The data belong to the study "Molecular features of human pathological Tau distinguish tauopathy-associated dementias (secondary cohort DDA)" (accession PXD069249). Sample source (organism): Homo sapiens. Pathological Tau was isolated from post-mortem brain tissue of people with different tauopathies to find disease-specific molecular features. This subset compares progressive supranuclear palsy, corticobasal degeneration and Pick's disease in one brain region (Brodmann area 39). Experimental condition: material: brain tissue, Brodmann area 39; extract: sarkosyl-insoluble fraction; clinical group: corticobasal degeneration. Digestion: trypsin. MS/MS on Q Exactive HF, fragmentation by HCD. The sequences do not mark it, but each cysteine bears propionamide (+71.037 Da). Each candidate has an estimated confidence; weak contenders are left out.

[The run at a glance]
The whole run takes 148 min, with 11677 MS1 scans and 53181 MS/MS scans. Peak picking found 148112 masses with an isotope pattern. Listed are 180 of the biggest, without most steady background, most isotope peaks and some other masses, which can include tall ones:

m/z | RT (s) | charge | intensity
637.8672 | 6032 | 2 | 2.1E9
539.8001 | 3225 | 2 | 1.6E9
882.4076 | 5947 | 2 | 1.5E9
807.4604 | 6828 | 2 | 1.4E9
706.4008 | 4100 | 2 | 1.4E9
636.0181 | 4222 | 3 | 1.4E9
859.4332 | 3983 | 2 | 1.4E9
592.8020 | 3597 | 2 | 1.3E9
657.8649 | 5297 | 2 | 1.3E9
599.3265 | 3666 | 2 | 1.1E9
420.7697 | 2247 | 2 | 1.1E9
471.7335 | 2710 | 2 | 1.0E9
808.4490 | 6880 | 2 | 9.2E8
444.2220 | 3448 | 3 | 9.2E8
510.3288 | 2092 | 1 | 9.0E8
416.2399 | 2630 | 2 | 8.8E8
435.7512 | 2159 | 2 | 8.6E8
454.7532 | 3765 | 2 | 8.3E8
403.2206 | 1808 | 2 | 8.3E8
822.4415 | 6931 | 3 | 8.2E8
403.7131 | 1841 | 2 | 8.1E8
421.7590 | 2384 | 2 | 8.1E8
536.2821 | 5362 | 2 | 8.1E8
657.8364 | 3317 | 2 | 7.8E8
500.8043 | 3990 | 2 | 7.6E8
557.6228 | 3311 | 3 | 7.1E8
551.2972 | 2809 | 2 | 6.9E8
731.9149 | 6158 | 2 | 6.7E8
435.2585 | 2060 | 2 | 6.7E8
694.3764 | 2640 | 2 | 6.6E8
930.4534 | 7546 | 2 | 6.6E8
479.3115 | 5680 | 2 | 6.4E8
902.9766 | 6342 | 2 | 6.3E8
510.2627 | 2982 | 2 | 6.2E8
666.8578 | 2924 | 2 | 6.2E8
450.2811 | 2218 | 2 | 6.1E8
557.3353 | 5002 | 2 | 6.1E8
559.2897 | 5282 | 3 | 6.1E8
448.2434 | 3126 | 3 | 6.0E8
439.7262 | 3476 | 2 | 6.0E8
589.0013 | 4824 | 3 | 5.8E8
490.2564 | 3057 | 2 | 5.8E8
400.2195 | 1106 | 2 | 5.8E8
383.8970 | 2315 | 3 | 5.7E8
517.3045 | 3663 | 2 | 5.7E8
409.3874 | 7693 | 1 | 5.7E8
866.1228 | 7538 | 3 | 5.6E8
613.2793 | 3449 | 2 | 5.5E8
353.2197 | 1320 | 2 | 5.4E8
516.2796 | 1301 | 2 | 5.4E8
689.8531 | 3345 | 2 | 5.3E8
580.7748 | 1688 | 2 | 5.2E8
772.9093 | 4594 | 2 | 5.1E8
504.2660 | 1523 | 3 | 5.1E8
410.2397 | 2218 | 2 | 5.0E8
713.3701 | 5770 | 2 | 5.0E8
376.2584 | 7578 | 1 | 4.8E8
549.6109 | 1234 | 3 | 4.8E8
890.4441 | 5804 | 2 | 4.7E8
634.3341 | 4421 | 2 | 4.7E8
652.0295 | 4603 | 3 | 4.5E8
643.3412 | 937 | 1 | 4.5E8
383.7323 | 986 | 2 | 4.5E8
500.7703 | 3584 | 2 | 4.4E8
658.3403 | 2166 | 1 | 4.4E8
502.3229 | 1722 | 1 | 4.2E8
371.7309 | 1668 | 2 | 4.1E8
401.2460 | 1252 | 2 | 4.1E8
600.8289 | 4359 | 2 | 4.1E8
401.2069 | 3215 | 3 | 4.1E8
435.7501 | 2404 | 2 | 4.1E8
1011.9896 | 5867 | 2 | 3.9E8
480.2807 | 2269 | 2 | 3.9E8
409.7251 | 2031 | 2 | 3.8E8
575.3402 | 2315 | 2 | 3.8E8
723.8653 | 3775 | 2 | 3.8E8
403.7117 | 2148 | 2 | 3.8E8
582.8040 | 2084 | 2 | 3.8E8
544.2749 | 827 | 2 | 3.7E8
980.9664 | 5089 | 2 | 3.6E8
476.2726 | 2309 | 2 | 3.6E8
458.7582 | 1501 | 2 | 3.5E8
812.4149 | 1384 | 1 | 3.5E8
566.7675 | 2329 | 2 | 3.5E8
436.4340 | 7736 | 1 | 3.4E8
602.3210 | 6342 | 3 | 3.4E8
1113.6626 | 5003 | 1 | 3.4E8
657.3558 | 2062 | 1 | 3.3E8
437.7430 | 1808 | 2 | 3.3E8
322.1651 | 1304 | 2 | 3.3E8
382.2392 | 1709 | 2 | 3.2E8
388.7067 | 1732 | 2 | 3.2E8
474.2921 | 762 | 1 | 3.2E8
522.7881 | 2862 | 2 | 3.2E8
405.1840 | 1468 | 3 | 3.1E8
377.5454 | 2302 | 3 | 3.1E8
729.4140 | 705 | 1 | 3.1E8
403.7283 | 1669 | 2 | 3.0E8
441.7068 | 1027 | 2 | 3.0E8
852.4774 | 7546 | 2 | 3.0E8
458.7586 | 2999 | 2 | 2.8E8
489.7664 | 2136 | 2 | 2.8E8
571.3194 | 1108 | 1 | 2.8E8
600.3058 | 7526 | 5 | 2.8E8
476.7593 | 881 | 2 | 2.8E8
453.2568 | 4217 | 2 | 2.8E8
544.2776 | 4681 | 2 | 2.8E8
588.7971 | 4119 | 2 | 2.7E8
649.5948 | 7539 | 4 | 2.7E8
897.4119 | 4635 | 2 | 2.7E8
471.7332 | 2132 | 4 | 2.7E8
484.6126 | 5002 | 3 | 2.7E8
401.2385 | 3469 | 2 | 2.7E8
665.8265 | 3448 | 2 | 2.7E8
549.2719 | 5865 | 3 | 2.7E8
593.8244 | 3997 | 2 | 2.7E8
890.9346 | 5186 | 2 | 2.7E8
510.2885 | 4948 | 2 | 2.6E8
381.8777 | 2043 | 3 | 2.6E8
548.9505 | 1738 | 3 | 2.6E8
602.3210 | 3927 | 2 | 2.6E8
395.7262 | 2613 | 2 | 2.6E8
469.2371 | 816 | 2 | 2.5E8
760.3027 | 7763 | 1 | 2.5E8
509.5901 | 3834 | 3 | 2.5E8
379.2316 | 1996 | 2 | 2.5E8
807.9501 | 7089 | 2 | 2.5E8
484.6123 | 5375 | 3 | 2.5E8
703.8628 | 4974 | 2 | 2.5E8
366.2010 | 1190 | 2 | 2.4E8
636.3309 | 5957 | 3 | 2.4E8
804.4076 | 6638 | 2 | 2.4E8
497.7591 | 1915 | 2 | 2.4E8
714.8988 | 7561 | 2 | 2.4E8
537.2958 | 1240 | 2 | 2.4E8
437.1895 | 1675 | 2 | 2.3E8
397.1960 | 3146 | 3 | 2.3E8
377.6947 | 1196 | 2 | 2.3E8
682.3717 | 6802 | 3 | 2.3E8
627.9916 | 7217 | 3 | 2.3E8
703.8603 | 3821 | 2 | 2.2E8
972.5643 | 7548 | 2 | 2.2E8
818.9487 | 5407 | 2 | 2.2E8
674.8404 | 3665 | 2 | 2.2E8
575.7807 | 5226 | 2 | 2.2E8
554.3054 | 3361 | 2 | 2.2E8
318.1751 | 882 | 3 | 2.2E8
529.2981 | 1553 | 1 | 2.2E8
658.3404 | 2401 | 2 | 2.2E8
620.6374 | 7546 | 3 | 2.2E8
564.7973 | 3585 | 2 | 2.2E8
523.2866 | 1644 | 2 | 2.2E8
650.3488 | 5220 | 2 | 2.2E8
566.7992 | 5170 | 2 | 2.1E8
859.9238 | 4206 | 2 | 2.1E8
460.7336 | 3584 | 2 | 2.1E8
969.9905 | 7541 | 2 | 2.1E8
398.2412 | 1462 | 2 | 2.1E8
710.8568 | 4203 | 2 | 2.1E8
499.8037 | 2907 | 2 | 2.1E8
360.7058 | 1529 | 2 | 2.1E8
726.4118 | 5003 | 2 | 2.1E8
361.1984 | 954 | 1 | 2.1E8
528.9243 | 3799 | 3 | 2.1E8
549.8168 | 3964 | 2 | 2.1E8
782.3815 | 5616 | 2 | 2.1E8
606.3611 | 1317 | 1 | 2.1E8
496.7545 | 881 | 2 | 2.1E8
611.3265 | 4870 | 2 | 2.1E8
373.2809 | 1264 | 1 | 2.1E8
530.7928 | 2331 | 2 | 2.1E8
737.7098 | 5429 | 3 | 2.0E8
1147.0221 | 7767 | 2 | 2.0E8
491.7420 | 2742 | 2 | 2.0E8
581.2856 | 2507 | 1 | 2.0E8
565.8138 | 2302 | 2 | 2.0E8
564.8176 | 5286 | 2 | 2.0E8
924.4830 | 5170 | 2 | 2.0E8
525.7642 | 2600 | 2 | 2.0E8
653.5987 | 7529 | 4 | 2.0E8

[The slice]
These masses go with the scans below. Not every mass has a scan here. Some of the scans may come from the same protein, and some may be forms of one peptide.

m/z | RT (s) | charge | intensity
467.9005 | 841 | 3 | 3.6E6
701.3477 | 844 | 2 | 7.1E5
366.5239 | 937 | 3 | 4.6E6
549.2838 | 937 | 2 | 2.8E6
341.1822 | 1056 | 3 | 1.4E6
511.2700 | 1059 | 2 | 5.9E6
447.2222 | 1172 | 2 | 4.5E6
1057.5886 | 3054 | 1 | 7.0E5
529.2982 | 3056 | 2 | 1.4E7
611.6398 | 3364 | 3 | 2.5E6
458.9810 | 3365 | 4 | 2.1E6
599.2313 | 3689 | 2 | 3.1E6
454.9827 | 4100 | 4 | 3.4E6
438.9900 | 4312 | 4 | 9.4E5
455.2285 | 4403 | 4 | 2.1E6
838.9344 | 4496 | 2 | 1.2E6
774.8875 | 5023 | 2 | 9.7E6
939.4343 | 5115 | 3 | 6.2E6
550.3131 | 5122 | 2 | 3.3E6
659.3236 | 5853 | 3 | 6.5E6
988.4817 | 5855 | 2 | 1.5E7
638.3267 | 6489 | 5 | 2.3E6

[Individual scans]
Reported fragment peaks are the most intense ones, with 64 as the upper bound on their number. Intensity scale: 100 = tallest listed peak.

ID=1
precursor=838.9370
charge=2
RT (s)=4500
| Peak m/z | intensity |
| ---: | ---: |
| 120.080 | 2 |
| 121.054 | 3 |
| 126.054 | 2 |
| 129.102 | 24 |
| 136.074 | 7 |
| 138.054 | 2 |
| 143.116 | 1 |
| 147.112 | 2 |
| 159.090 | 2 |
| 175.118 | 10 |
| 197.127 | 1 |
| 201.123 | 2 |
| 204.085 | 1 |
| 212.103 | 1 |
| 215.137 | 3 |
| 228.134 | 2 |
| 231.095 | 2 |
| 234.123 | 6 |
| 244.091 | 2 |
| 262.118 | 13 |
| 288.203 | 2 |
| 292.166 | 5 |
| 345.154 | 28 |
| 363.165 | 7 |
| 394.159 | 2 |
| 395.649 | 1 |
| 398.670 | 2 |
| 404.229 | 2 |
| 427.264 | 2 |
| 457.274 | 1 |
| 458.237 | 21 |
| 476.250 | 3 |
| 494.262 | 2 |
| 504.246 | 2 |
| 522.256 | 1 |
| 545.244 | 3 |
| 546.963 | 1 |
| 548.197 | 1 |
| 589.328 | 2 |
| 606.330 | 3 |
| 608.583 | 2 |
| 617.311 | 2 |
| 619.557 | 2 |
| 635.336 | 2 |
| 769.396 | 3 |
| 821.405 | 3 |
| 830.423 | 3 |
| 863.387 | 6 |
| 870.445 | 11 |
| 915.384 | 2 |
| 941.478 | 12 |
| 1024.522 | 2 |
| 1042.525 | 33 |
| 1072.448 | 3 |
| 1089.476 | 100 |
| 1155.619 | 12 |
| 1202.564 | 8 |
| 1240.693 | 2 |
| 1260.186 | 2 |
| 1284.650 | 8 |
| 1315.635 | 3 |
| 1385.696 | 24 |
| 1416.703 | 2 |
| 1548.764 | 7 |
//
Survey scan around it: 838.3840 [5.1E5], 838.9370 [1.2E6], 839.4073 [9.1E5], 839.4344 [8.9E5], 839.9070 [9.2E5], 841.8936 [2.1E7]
Candidate: KYTEITATYFQGVR (confident)
Protein: Glycogen debranching enzyme (AGL, P35573)
Annotated peaks:
y9: 1042.525
y12: 1385.696
y8: 941.478
y10: 1155.619
y7: 870.445
y1: 175.118
y11: 1284.650
imm. Y: 136.074
y13: 1548.764
b2: 292.166
y5: 606.330
y6: 769.396
precursor-NH3++: 830.423
y9-H2O: 1024.522
imm. F: 120.080
b4-H2O: 504.246
b5: 635.336
YTE internal: 394.159
a4: 494.262
b4: 522.256

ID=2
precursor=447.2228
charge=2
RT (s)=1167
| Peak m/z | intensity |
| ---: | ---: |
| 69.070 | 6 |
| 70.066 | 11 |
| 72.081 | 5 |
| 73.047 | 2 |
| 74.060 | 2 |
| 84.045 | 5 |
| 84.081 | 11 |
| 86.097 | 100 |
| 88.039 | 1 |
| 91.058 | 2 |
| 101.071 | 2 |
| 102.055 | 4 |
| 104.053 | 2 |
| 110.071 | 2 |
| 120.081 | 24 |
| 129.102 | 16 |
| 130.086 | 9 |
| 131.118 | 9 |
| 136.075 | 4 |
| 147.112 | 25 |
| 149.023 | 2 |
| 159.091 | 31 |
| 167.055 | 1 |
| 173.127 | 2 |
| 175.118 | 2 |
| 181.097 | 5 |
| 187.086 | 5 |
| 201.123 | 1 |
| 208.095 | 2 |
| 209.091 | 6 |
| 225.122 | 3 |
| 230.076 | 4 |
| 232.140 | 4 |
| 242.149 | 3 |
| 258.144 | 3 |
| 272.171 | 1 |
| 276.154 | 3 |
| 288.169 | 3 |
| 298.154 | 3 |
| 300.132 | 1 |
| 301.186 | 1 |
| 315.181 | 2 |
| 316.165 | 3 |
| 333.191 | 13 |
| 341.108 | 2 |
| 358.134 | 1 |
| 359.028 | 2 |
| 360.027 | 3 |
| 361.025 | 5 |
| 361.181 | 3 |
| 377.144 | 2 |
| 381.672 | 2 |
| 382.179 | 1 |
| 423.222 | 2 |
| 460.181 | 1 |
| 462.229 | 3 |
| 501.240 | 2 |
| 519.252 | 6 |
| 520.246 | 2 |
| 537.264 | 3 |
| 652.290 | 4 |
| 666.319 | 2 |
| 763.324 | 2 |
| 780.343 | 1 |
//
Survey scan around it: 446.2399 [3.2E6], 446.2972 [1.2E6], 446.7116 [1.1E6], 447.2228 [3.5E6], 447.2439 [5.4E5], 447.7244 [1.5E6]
Candidate: IQDNFEK (confident)
Protein: Glycogen debranching enzyme (AGL, P35573)
Annotated peaks:
imm. L/I: 86.097
y1: 147.112
imm. F: 120.081
y1-H2O: 129.102
imm. K-NH3: 84.081
y1-NH3: 130.086
y4-H2O: 519.252
imm. E-H2O: 84.045
DN internal: 230.076
y5: 652.290
imm. E: 102.055
y2: 276.154
b2: 242.149
b2-NH3: 225.122
y2-H2O: 258.144
y4: 537.264
y6-NH3: 763.324
DNF internal: 377.144
y3: 423.222
y6-H2O++: 381.672
imm. Q: 101.071
imm. D: 88.039
y6: 780.343
QDN internal: 358.134

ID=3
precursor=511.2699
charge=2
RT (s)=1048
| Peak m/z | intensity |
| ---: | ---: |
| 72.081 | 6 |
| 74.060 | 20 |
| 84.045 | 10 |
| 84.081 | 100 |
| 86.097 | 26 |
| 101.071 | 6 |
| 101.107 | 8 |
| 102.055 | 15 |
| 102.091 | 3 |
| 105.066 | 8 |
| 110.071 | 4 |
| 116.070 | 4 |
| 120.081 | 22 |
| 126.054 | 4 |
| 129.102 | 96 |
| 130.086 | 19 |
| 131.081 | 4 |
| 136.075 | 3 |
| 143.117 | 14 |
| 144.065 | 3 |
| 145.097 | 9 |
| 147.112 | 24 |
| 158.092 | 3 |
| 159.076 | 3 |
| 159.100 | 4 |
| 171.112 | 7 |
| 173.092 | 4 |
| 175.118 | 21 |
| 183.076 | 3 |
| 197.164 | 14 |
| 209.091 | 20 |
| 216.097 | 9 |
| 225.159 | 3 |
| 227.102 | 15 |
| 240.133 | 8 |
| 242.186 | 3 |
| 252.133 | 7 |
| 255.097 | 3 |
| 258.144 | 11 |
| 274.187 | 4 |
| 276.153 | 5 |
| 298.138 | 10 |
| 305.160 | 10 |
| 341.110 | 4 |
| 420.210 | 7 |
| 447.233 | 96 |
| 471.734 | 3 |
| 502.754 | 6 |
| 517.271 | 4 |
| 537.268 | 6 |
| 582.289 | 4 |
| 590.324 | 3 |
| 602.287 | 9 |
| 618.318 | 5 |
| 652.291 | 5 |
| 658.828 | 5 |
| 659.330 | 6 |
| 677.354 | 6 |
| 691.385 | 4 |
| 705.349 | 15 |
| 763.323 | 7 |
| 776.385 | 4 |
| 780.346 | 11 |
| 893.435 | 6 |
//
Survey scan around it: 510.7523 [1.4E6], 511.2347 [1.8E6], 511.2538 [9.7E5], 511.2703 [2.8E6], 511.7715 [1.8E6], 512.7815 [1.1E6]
Relative to scan 2, this peptide measures about 128.09 Da heavier. The peaks in common include scan 2's y1, y2, y4, y5 and y6.
Candidate: KIQDNFEK (confident)
Protein: Glycogen debranching enzyme (AGL, P35573)
Annotated peaks:
imm. K-NH3: 84.081
y1-H2O: 129.102
imm. L/I: 86.097
y1: 147.112
imm. F: 120.081
y1-NH3: 130.086
imm. E: 102.055
y2-H2O: 258.144
y6: 780.346
imm. E-H2O: 84.045
a1: 101.107
y6-NH3: 763.323
precursor-NH3++: 502.754
imm. Q: 101.071
y7: 893.435
y4: 537.268
y5: 652.291
y2: 276.153
b5-NH3: 582.289
b2: 242.186
b2-NH3: 225.159

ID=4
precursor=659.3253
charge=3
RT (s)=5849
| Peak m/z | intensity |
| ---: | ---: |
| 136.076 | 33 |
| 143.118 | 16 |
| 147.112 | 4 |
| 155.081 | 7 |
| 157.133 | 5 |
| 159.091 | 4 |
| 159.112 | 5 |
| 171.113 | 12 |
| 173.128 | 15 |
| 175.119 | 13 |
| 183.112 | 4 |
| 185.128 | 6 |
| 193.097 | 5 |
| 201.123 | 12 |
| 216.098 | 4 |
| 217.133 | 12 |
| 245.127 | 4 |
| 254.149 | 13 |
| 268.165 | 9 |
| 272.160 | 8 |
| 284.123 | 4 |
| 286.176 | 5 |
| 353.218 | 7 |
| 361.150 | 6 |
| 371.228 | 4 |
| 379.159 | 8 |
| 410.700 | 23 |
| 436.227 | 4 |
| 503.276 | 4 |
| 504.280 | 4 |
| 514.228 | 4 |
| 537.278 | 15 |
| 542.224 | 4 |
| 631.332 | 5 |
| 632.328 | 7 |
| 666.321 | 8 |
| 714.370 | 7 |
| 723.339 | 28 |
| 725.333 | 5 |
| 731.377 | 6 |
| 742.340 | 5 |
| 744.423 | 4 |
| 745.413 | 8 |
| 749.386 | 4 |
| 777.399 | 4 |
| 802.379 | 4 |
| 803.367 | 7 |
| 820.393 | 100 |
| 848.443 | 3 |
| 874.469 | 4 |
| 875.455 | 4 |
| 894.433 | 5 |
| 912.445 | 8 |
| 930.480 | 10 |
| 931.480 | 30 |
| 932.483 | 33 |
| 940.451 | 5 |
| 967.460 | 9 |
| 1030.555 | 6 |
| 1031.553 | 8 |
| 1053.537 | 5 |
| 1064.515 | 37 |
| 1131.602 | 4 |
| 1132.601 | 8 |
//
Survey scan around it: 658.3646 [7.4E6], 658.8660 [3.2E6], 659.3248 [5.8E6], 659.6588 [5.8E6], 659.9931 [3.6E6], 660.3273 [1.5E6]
Candidate: AVTVYTNYPFPGETFNR (confident)
Protein: Glycogen debranching enzyme (AGL, P35573)
Annotated peaks:
y7: 820.393
y9: 1064.515
imm. Y: 136.076
y6: 723.339
y7++: 410.700
a2: 143.118
y4: 537.278
VT-CO internal: 173.128
y1: 175.119
b3-H2O: 254.149
PF-CO internal: 217.133
VT internal: 201.123
b2: 171.113
y8: 967.460
YTN internal: 379.159
b8: 912.445
b3: 272.160
y5: 666.321
b4-H2O: 353.218
y13++: 803.367
PG internal: 155.081
b7-H2O: 731.377
YTN-H2O internal: 361.150
b8-H2O: 894.433
TN internal: 216.098
y3: 436.227
PGE internal: 284.123
PF internal: 245.127
YTNY internal: 542.224
b7: 749.386
y7-H2O: 802.379
VT-H2O internal: 183.112
b4: 371.228

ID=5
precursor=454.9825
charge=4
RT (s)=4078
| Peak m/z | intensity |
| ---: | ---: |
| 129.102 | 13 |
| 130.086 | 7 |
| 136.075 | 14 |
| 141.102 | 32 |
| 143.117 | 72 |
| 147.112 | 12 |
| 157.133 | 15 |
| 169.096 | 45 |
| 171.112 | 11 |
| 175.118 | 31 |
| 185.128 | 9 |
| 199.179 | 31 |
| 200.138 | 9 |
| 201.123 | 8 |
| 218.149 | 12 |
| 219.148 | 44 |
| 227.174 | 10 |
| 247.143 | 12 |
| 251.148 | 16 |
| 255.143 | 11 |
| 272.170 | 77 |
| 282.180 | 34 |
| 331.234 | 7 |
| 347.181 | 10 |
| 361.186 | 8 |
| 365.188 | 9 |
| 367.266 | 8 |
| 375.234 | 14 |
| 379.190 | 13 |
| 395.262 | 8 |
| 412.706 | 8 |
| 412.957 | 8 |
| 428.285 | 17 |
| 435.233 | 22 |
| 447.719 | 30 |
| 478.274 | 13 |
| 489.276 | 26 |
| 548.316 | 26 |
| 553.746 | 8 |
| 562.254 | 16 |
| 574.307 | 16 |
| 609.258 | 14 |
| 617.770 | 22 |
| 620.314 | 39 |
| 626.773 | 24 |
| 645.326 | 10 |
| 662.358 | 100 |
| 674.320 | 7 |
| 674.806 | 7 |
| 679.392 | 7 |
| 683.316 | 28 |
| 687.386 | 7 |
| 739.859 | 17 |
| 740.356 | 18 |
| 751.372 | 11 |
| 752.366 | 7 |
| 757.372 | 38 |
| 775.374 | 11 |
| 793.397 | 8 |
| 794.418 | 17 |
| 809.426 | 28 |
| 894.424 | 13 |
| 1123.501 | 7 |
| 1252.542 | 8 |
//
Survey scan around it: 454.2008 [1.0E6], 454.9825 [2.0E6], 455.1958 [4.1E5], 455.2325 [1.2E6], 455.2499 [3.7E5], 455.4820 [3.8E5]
Candidate: GIPALIENDHHMNSIR (confident)
Protein: Glycogen debranching enzyme (AGL, P35573)
Annotated peaks:
a2: 143.117
y5: 620.314
y6: 757.372
IPA internal: 282.180
y1: 175.118
y7++: 447.719
y11++: 683.316
y4: 489.276
y10++: 626.773
y10-H2O++: 617.770
y12++ 13C: 740.356
y12++: 739.859
y9++: 562.254
y3: 375.234
y6++: 379.190
y7: 894.424
b2: 171.112
y13++: 775.374
y9-NH3++: 553.746
y10: 1252.542
IPAL internal: 395.262
y11-NH3++: 674.806
y9: 1123.501
Probably mixed in: VFNLYPR (2+, m/z 454.75): b2 247.143, y2 272.170, b3 361.186, y3 435.233, y4 548.316, y5 662.358, y6 809.426

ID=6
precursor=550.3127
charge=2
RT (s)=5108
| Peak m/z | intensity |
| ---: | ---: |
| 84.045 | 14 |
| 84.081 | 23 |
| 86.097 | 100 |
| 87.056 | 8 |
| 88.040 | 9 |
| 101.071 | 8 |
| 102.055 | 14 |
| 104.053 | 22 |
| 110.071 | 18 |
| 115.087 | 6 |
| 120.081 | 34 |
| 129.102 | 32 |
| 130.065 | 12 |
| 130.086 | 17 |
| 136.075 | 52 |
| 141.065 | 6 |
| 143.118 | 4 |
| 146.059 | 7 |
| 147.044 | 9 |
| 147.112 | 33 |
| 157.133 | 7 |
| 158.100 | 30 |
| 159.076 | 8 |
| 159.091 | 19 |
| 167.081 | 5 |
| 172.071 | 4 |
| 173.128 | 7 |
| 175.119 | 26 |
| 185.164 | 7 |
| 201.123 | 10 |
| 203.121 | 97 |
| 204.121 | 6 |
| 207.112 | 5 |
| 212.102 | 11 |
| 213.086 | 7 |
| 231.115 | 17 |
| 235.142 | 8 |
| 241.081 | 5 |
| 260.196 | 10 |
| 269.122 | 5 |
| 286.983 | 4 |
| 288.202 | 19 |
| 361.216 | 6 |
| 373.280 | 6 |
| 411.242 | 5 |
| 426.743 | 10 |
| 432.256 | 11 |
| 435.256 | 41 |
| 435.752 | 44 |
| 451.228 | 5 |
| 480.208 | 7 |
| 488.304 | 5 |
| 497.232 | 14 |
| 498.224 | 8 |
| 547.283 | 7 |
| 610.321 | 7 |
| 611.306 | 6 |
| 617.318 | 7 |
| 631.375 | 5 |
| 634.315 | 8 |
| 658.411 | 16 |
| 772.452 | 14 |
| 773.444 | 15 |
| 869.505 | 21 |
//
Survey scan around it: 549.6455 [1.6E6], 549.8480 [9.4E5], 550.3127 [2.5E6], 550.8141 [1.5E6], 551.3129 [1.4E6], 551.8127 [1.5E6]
Candidate: MVPNGLDILK (confident)
Protein: Glycogen debranching enzyme (AGL, P35573)
Annotated peaks:
imm. L/I: 86.097
a2: 203.121
y8++: 435.256
y1: 147.112
y1-H2O: 129.102
imm. K-NH3: 84.081
imm. M: 104.053
y8: 869.505
y1-NH3: 130.086
b2: 231.115
y6: 658.411
y7: 772.452
PNGLD internal: 497.232
PN internal: 212.102
y2: 260.196
y8-NH3++: 426.743
imm. D: 88.040
imm. N: 87.056
PNGLDI internal: 610.321
y3: 373.280
a2 13C: 204.121
y4: 488.304
PNG internal: 269.122
NG internal: 172.071

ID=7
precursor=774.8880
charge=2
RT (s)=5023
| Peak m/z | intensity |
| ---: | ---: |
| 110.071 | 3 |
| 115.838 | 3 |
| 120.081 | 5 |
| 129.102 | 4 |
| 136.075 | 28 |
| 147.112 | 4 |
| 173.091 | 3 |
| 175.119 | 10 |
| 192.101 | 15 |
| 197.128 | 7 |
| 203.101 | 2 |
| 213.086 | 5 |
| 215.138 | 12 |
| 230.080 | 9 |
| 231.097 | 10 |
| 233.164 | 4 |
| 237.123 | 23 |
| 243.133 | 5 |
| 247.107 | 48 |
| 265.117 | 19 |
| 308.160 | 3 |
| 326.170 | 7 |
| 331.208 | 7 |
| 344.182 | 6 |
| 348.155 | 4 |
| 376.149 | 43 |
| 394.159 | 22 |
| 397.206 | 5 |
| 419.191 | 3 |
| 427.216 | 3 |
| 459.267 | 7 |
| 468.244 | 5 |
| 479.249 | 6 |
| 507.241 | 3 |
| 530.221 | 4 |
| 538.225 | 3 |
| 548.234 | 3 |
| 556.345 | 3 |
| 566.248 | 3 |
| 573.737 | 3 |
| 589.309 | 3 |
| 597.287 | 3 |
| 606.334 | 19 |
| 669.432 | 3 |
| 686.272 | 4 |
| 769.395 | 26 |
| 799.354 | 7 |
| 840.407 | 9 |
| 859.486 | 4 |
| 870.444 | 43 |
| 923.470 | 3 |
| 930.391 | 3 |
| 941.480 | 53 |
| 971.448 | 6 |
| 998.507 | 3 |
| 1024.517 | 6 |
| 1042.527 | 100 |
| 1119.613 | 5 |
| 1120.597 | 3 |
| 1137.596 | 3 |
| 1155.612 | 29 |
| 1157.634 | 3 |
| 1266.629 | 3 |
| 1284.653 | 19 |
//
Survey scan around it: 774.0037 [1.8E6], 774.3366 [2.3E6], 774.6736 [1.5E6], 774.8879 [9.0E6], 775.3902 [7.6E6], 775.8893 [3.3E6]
Relative to scan 1, this peptide measures about 128.10 Da lighter. Shared peaks include that scan's y1, y5, y6, y7, y8, y9, y10 and y11. Moved by the same mass: scan 1's b4 to 394.159 (b3 here), b5 to 507.241 (b4 here).
Candidate: YTEITATYFQGVR (confident)
Protein: Glycogen debranching enzyme (AGL, P35573)
Annotated peaks:
y9: 1042.527
y8: 941.480
b2-H2O: 247.107
y7: 870.444
b3-H2O: 376.149
y10: 1155.612
imm. Y: 136.075
y6: 769.395
a2: 237.123
b3: 394.159
b2: 265.117
y11: 1284.653
y5: 606.334
IT internal: 215.138
TE internal: 231.097
y1: 175.119
IT-H2O internal: 197.128
TEI-H2O internal: 326.170
y3: 331.208
y4: 459.267
y9-H2O: 1024.517
TEI internal: 344.182
a4: 479.249
TE-H2O internal: 213.086
imm. F: 120.081
EI internal: 243.133
y8-H2O: 923.470
y7-NH3++: 427.216
b4: 507.241
y5-NH3: 589.309
TA internal: 173.091
y10-H2O: 1137.596
TE-CO internal: 203.101

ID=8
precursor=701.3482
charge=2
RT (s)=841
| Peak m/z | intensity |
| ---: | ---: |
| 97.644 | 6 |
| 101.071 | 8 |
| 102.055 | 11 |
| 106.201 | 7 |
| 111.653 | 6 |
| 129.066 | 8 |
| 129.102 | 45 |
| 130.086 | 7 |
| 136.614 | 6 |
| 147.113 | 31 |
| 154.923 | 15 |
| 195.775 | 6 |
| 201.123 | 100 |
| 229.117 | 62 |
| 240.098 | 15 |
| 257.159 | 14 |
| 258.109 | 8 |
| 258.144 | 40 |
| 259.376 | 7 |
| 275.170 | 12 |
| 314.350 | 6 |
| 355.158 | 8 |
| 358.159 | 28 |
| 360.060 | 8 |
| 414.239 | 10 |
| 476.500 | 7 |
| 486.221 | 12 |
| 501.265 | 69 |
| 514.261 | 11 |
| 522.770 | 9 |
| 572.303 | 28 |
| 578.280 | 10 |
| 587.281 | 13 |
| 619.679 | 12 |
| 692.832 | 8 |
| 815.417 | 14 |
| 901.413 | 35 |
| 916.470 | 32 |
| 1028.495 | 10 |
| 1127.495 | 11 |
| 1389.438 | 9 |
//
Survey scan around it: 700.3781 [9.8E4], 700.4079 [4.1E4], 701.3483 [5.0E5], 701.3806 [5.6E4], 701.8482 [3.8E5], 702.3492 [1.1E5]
Candidate: DLEQTDKAPEQK (confident)
Protein: Microtubule-associated protein 1A (MAP1A, P78559)
Annotated peaks:
a2: 201.123
y4: 501.265
b2: 229.117
y1-H2O: 129.102
y2-NH3: 258.144
b8: 901.413
y8: 916.470
y1: 147.113
b3: 358.159
y5: 572.303
EQ-H2O internal: 240.098
y7: 815.417
y2-H2O: 257.159
y10++: 587.281
y2: 275.170
b4: 486.221
y9-NH3++: 514.261
imm. E: 102.055
y10-H2O++: 578.280
y9++: 522.770
imm. Q: 101.071
PEQ internal: 355.158
EQ internal: 258.109
precursor-NH3++: 692.832
y1-NH3: 130.086

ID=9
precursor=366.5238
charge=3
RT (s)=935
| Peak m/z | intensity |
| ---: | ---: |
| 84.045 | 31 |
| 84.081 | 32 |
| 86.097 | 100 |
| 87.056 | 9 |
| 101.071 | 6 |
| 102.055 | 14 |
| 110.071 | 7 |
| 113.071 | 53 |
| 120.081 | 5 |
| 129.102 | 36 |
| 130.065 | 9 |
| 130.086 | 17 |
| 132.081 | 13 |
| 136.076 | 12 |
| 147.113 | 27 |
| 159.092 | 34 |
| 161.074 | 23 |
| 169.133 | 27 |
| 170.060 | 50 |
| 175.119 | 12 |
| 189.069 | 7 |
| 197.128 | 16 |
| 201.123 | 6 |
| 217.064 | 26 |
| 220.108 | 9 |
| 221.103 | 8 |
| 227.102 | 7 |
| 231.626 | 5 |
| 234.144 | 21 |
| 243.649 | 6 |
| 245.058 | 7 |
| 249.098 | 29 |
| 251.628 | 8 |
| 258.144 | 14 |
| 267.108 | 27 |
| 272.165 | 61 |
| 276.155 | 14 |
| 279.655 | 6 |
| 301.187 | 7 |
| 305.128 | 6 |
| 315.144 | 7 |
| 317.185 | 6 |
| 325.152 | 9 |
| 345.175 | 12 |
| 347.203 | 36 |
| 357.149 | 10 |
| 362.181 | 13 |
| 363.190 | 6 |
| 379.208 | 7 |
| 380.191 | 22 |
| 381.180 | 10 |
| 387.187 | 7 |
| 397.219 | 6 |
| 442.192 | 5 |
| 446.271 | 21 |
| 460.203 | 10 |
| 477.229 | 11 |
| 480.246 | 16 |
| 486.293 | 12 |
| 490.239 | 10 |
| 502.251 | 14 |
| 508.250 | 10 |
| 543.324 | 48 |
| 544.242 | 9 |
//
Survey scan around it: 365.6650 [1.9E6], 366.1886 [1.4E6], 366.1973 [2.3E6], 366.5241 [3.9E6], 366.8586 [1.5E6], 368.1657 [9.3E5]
Candidate: EHIQLNESK (confident)
Protein: Glycogen debranching enzyme (AGL, P35573)
Annotated peaks:
imm. L/I: 86.097
y1-H2O: 129.102
imm. K-NH3: 84.081
imm. E-H2O: 84.045
b2-H2O: 249.098
y1: 147.113
b2: 267.108
b3: 380.191
y2: 234.144
y1-NH3: 130.086
a1: 102.055
b3-H2O: 362.181
y3-H2O: 345.175
y4: 477.229
y4-NH3: 460.203
b4: 508.250
b4-H2O: 490.239
imm. N: 87.056
imm. H: 110.071
HIQ internal: 379.208
y3: 363.190
imm. Q: 101.071

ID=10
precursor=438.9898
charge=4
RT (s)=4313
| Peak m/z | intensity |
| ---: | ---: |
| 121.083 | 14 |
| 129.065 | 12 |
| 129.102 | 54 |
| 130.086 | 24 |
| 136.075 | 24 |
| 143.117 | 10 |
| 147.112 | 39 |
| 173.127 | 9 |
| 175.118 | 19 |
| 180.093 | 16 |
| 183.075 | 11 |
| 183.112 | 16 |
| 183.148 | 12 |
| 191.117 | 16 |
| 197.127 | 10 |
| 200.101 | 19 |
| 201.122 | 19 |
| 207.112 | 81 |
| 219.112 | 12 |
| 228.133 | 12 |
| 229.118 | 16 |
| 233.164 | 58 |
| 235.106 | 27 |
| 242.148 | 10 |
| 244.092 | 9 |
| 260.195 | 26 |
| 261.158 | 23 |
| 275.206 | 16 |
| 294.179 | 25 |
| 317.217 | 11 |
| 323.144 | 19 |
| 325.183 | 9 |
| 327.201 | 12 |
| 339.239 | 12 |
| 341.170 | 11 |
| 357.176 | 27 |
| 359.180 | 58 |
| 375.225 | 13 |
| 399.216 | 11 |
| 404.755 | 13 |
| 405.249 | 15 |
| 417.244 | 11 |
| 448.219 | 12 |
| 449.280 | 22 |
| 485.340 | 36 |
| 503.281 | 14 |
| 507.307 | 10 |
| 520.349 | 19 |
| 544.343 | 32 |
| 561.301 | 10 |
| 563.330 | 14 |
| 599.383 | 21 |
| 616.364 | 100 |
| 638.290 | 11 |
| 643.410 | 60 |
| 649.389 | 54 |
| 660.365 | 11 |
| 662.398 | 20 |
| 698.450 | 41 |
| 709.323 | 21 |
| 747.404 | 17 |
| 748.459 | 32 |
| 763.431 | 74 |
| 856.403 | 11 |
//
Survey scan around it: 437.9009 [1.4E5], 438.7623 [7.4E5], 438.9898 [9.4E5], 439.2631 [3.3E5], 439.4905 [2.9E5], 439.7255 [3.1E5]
Candidate: GQHLSDAFAQVNPLKK (confident)
Protein: Glutathione S-transferase theta-1 (GSTT1, P30711)
Annotated peaks:
y1-H2O: 129.102
y6: 698.450
y1: 147.112
y4: 485.340
y1-NH3: 130.086
y8++: 449.280
b7: 709.323
y5: 599.383
b3: 323.144
y2: 275.206
y7-NH3++: 405.249
b8: 856.403
b6: 638.290
Probably mixed in: SFVLNLGK (2+, m/z 439.26): b2 235.106, y3 317.217, y5 544.343, b5 561.301, y6 643.410

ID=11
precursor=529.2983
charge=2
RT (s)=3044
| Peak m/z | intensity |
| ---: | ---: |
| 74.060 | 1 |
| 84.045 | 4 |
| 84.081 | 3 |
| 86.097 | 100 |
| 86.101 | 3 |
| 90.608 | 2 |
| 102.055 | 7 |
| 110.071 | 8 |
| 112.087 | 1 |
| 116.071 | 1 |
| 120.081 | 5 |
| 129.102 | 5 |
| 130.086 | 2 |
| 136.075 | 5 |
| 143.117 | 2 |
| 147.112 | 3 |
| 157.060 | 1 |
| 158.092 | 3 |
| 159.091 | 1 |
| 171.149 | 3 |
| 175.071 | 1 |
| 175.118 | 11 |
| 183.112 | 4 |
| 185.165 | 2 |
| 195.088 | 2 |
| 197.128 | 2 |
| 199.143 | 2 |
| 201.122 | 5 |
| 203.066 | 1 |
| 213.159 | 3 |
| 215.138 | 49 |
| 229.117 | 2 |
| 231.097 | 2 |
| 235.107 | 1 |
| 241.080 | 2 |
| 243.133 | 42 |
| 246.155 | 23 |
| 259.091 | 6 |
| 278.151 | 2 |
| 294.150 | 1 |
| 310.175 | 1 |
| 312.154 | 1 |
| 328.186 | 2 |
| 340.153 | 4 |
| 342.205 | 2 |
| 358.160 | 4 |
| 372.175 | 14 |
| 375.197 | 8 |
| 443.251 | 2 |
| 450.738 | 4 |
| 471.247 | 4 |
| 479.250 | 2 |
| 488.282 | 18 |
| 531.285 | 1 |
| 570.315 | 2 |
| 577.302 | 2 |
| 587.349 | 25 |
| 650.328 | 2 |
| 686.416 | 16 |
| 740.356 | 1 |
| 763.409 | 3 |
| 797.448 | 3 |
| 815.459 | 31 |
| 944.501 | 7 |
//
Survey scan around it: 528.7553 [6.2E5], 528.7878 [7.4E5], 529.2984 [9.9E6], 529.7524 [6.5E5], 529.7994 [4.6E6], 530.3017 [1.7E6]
Candidate: IEEVVLEAR (confident)
Protein: Glycogen debranching enzyme (AGL, P35573)
Annotated peaks:
imm. L/I: 86.097
a2: 215.138
b2: 243.133
y7: 815.459
y5: 587.349
y2: 246.155
y4: 488.282
y6: 686.416
b3: 372.175
y1: 175.118
y3: 375.197
imm. E: 102.055
y8: 944.501
EE internal: 259.091
EV-CO internal: 201.122
EEV internal: 358.160
b4: 471.247
imm. E-H2O: 84.045
y1-NH3: 158.092
y7-H2O: 797.448
VL internal: 213.159
VV-CO internal: 171.149
EV internal: 229.117
EVV internal: 328.186
EE-H2O internal: 241.080
VV internal: 199.143
EE-CO internal: 231.097
a4: 443.251
b5: 570.315
VL-CO internal: 185.165
imm. R-NH3: 112.087
EVV-H2O internal: 310.175

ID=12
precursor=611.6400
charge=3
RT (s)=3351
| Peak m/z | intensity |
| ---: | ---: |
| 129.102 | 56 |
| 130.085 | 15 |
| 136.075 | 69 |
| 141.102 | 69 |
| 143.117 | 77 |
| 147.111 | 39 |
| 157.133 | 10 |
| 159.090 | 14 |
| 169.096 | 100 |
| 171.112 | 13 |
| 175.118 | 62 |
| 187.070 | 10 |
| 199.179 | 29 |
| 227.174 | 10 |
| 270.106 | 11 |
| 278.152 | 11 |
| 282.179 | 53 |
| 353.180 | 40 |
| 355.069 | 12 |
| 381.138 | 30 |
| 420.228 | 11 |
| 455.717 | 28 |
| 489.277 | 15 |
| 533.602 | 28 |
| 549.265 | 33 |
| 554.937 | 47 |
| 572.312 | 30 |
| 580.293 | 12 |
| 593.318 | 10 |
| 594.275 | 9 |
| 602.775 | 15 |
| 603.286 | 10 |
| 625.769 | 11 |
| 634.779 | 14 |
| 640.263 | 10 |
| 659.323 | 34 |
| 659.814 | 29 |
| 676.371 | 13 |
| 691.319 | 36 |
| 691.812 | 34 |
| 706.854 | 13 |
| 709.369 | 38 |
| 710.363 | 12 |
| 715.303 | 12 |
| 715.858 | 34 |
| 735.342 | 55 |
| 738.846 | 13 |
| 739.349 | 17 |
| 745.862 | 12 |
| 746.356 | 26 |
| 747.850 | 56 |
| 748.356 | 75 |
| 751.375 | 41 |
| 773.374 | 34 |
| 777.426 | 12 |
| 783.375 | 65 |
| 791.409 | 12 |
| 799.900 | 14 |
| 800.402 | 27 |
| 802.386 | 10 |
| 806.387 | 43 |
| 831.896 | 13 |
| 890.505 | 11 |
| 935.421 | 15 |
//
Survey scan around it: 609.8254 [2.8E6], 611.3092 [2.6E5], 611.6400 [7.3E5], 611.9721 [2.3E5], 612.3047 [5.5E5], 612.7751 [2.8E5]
Compared with scan 5, this peptide measures about 16.00 Da heavier. Recurring here: that scan's b2, y1 and y4. Moved by the same mass, divided by the ion's charge: scan 5's y6 to 773.374, y7++ to 455.717, y10++ to 634.779, y11++ to 691.319, y12++ to 747.850.
Candidate: GIPALIENDHHM[Oxidation]NSIR (confident)
Protein: Glycogen debranching enzyme (AGL, P35573)
Annotated peaks:
a2: 143.117
y12++ 13C: 748.356
y13++: 783.375
y1: 175.118
y12++: 747.850
IPA internal: 282.179
y14+++: 554.937
y13-CH4SO++: 751.375
y6-CH4SO: 709.369
y11++: 691.319
y6: 773.374
y12-CH4SO++: 715.858
y5-CH4SO: 572.312
y7++: 455.717
y14-CH4SO++ 13C: 800.402
y12-NH3++: 739.349
y10-CH4SO++: 602.775
y4: 489.277
y14-CH4SO++: 799.900
y10++: 634.779
y14++: 831.896
y12-H2O++: 738.846
b2: 171.112
y10-H2O++: 625.769

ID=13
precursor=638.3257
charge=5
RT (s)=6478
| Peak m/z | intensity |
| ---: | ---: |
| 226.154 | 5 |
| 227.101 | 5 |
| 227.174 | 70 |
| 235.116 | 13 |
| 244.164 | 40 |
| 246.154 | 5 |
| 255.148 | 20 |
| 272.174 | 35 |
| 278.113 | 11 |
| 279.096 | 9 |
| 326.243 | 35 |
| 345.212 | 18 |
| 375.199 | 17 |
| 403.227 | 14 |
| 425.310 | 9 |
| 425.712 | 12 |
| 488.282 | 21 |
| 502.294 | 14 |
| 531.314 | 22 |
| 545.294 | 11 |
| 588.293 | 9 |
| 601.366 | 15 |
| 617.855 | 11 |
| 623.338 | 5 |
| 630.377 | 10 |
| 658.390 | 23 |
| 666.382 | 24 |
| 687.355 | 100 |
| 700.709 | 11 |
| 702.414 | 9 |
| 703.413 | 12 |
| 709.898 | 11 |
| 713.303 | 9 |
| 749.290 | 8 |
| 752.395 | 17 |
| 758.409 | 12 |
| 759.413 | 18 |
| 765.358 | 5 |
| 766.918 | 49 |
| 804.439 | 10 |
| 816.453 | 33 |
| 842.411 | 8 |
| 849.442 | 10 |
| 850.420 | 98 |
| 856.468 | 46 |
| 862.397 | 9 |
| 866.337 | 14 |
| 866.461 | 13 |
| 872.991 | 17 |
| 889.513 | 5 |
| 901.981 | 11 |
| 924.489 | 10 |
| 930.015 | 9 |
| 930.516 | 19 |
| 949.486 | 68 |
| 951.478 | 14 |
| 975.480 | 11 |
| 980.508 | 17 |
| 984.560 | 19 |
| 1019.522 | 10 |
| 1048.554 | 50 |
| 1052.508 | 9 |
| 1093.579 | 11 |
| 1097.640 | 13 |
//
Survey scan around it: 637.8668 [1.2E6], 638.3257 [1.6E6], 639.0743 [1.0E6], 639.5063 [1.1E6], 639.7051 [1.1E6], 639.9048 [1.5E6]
Candidate: WIQEHPECAYNLVNSPHLKPAWVLDR selected as M+1 (probable)
Protein: Glycogen debranching enzyme (AGL, P35573)
Annotated peaks:
y13++: 766.918
y7: 856.468
a2: 272.174
y14++: 816.453
y11++: 666.382
y8: 984.560
y16++ 13C: 930.516
y6: 759.413
y15++: 872.991
y3: 403.227
y4: 502.294
y9: 1097.640
y13-NH3++: 758.409
y10++: 617.855
y12++: 709.898
y16++: 930.015
b11-NH3++: 713.303
PECAYN internal: 749.290

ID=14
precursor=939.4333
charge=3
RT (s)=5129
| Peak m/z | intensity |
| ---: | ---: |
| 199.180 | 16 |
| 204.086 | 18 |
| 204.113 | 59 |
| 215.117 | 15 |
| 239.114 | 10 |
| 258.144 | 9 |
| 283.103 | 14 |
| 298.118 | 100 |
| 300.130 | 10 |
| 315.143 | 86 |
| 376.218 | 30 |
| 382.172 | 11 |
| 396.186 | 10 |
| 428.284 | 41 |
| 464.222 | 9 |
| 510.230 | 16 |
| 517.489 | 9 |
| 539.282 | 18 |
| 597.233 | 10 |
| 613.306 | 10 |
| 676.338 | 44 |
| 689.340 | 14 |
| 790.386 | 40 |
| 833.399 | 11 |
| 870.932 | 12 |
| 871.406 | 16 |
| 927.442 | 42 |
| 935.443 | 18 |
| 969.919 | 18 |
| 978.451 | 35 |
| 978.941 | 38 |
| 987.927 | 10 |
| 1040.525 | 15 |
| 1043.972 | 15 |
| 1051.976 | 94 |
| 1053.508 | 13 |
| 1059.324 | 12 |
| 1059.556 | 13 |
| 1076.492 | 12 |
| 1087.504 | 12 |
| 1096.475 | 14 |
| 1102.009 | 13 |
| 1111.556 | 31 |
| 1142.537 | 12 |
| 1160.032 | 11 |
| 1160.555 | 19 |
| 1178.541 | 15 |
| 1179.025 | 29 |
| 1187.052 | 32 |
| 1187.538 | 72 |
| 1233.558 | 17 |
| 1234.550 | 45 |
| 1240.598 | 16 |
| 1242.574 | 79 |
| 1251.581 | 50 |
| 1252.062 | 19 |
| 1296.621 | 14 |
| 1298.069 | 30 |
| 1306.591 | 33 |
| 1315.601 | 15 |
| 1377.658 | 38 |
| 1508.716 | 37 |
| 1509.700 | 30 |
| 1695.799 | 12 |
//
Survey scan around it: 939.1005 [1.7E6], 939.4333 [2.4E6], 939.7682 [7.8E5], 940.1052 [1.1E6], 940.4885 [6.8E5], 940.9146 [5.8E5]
Candidate: WQEGNVFSCSVMHEALHNHYTQK (probable)
Protein: Immunoglobulin heavy constant gamma 4 (IGHG4, P01861)
Annotated peaks:
b2-NH3: 298.118
y17++: 1051.976
b2: 315.143
y21-H2O++: 1242.574
y21++: 1251.581
y5: 676.338
y7: 927.442
y6: 790.386
y11: 1377.658
y12: 1508.716
y16++: 978.451
y22-H2O++: 1306.591
y20++: 1187.052
y9: 1111.556
y3: 376.218
y4: 539.282
y16-NH3++: 969.919
y10: 1240.598
y20-NH3++: 1178.541
y22++: 1315.601
y8: 1040.525
y11++: 689.340
b5-H2O: 597.233
y7++: 464.222
y2-NH3: 258.144

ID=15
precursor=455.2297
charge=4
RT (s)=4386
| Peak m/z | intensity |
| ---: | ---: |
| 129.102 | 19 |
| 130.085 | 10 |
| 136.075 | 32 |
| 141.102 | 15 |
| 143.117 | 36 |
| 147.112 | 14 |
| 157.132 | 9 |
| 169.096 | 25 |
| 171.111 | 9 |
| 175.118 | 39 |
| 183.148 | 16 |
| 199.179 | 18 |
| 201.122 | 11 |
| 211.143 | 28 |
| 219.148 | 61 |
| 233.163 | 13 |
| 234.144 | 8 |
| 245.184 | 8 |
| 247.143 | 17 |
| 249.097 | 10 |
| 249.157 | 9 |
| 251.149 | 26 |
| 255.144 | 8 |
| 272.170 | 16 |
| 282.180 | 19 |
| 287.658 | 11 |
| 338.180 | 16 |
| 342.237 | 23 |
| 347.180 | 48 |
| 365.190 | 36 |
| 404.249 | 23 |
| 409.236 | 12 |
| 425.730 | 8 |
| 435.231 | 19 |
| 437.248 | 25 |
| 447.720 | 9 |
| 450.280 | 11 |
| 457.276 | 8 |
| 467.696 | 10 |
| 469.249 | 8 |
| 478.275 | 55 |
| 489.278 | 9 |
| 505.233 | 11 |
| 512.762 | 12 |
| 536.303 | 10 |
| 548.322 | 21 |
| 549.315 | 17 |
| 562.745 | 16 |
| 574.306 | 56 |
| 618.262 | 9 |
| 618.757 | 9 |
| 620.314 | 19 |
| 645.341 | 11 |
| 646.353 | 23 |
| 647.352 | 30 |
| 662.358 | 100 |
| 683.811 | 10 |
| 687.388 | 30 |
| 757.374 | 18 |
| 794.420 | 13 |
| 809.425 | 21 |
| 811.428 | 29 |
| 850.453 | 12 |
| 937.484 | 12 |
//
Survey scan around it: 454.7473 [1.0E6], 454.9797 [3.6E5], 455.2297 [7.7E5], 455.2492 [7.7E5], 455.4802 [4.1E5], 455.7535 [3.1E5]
Relative to scan 5, the neutral mass is about 0.99 Da heavier. The peaks in common include that scan's b2, y1, y4, y5, y6 and y7++. Moved by the same mass, divided by the ion's charge: scan 5's y9++ to 562.745, y11++ to 683.811.
Candidate: GIPALIEN[Deamidated]DHHMNSIR (confident)
Protein: Glycogen debranching enzyme (AGL, P35573)
Annotated peaks:
y1: 175.118
a2: 143.117
y5: 620.314
y6: 757.374
y9++: 562.745
y8++: 505.233
y11++: 683.811
b2: 171.111
y4: 489.278
y10-NH3++: 618.757
y7++: 447.720
y10-H2O++: 618.262

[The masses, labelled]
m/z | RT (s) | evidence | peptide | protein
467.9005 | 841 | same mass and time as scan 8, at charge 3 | DLEQTDKAPEQK | MAP1A
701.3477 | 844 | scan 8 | DLEQTDKAPEQK | MAP1A
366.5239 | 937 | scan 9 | EHIQLNESK | AGL
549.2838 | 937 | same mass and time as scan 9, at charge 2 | EHIQLNESK | AGL
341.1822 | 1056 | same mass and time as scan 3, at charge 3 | KIQDNFEK | AGL
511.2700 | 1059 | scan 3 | KIQDNFEK | AGL
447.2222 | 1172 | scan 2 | IQDNFEK | AGL
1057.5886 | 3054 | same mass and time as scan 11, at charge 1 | IEEVVLEAR | AGL
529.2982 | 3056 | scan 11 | IEEVVLEAR | AGL
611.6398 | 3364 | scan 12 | GIPALIENDHHM[Oxidation]NSIR | AGL
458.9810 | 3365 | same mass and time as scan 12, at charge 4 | GIPALIENDHHM[Oxidation]NSIR | AGL
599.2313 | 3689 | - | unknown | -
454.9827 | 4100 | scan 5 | GIPALIENDHHMNSIR | AGL
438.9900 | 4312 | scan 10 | GQHLSDAFAQVNPLKK | GSTT1
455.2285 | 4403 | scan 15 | GIPALIEN[Deamidated]DHHMNSIR | AGL
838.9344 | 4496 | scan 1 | KYTEITATYFQGVR | AGL
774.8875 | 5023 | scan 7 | YTEITATYFQGVR | AGL
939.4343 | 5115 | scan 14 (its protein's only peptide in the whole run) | WQEGNVFSCSVMHEALHNHYTQK | IGHG4 (rests on one peptide)
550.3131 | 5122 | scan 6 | MVPNGLDILK | AGL
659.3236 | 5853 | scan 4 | AVTVYTNYPFPGETFNR | AGL
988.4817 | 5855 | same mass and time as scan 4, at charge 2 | AVTVYTNYPFPGETFNR | AGL
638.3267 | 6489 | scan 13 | WIQEHPECAYNLVNSPHLKPAWVLDR selected as M+1 | AGL

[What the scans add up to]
- Scans 1, 2, 3, 4, 5, 6, 7, 9, 11, 12, 13 and 15: 10 peptides of Glycogen debranching enzyme (AGL, P35573). These scans cover residues 43-59, 227-252, 270-285, 511-524, 772-780, 808-816, 1167-1176 and 1330-1337 of its 1532 residues.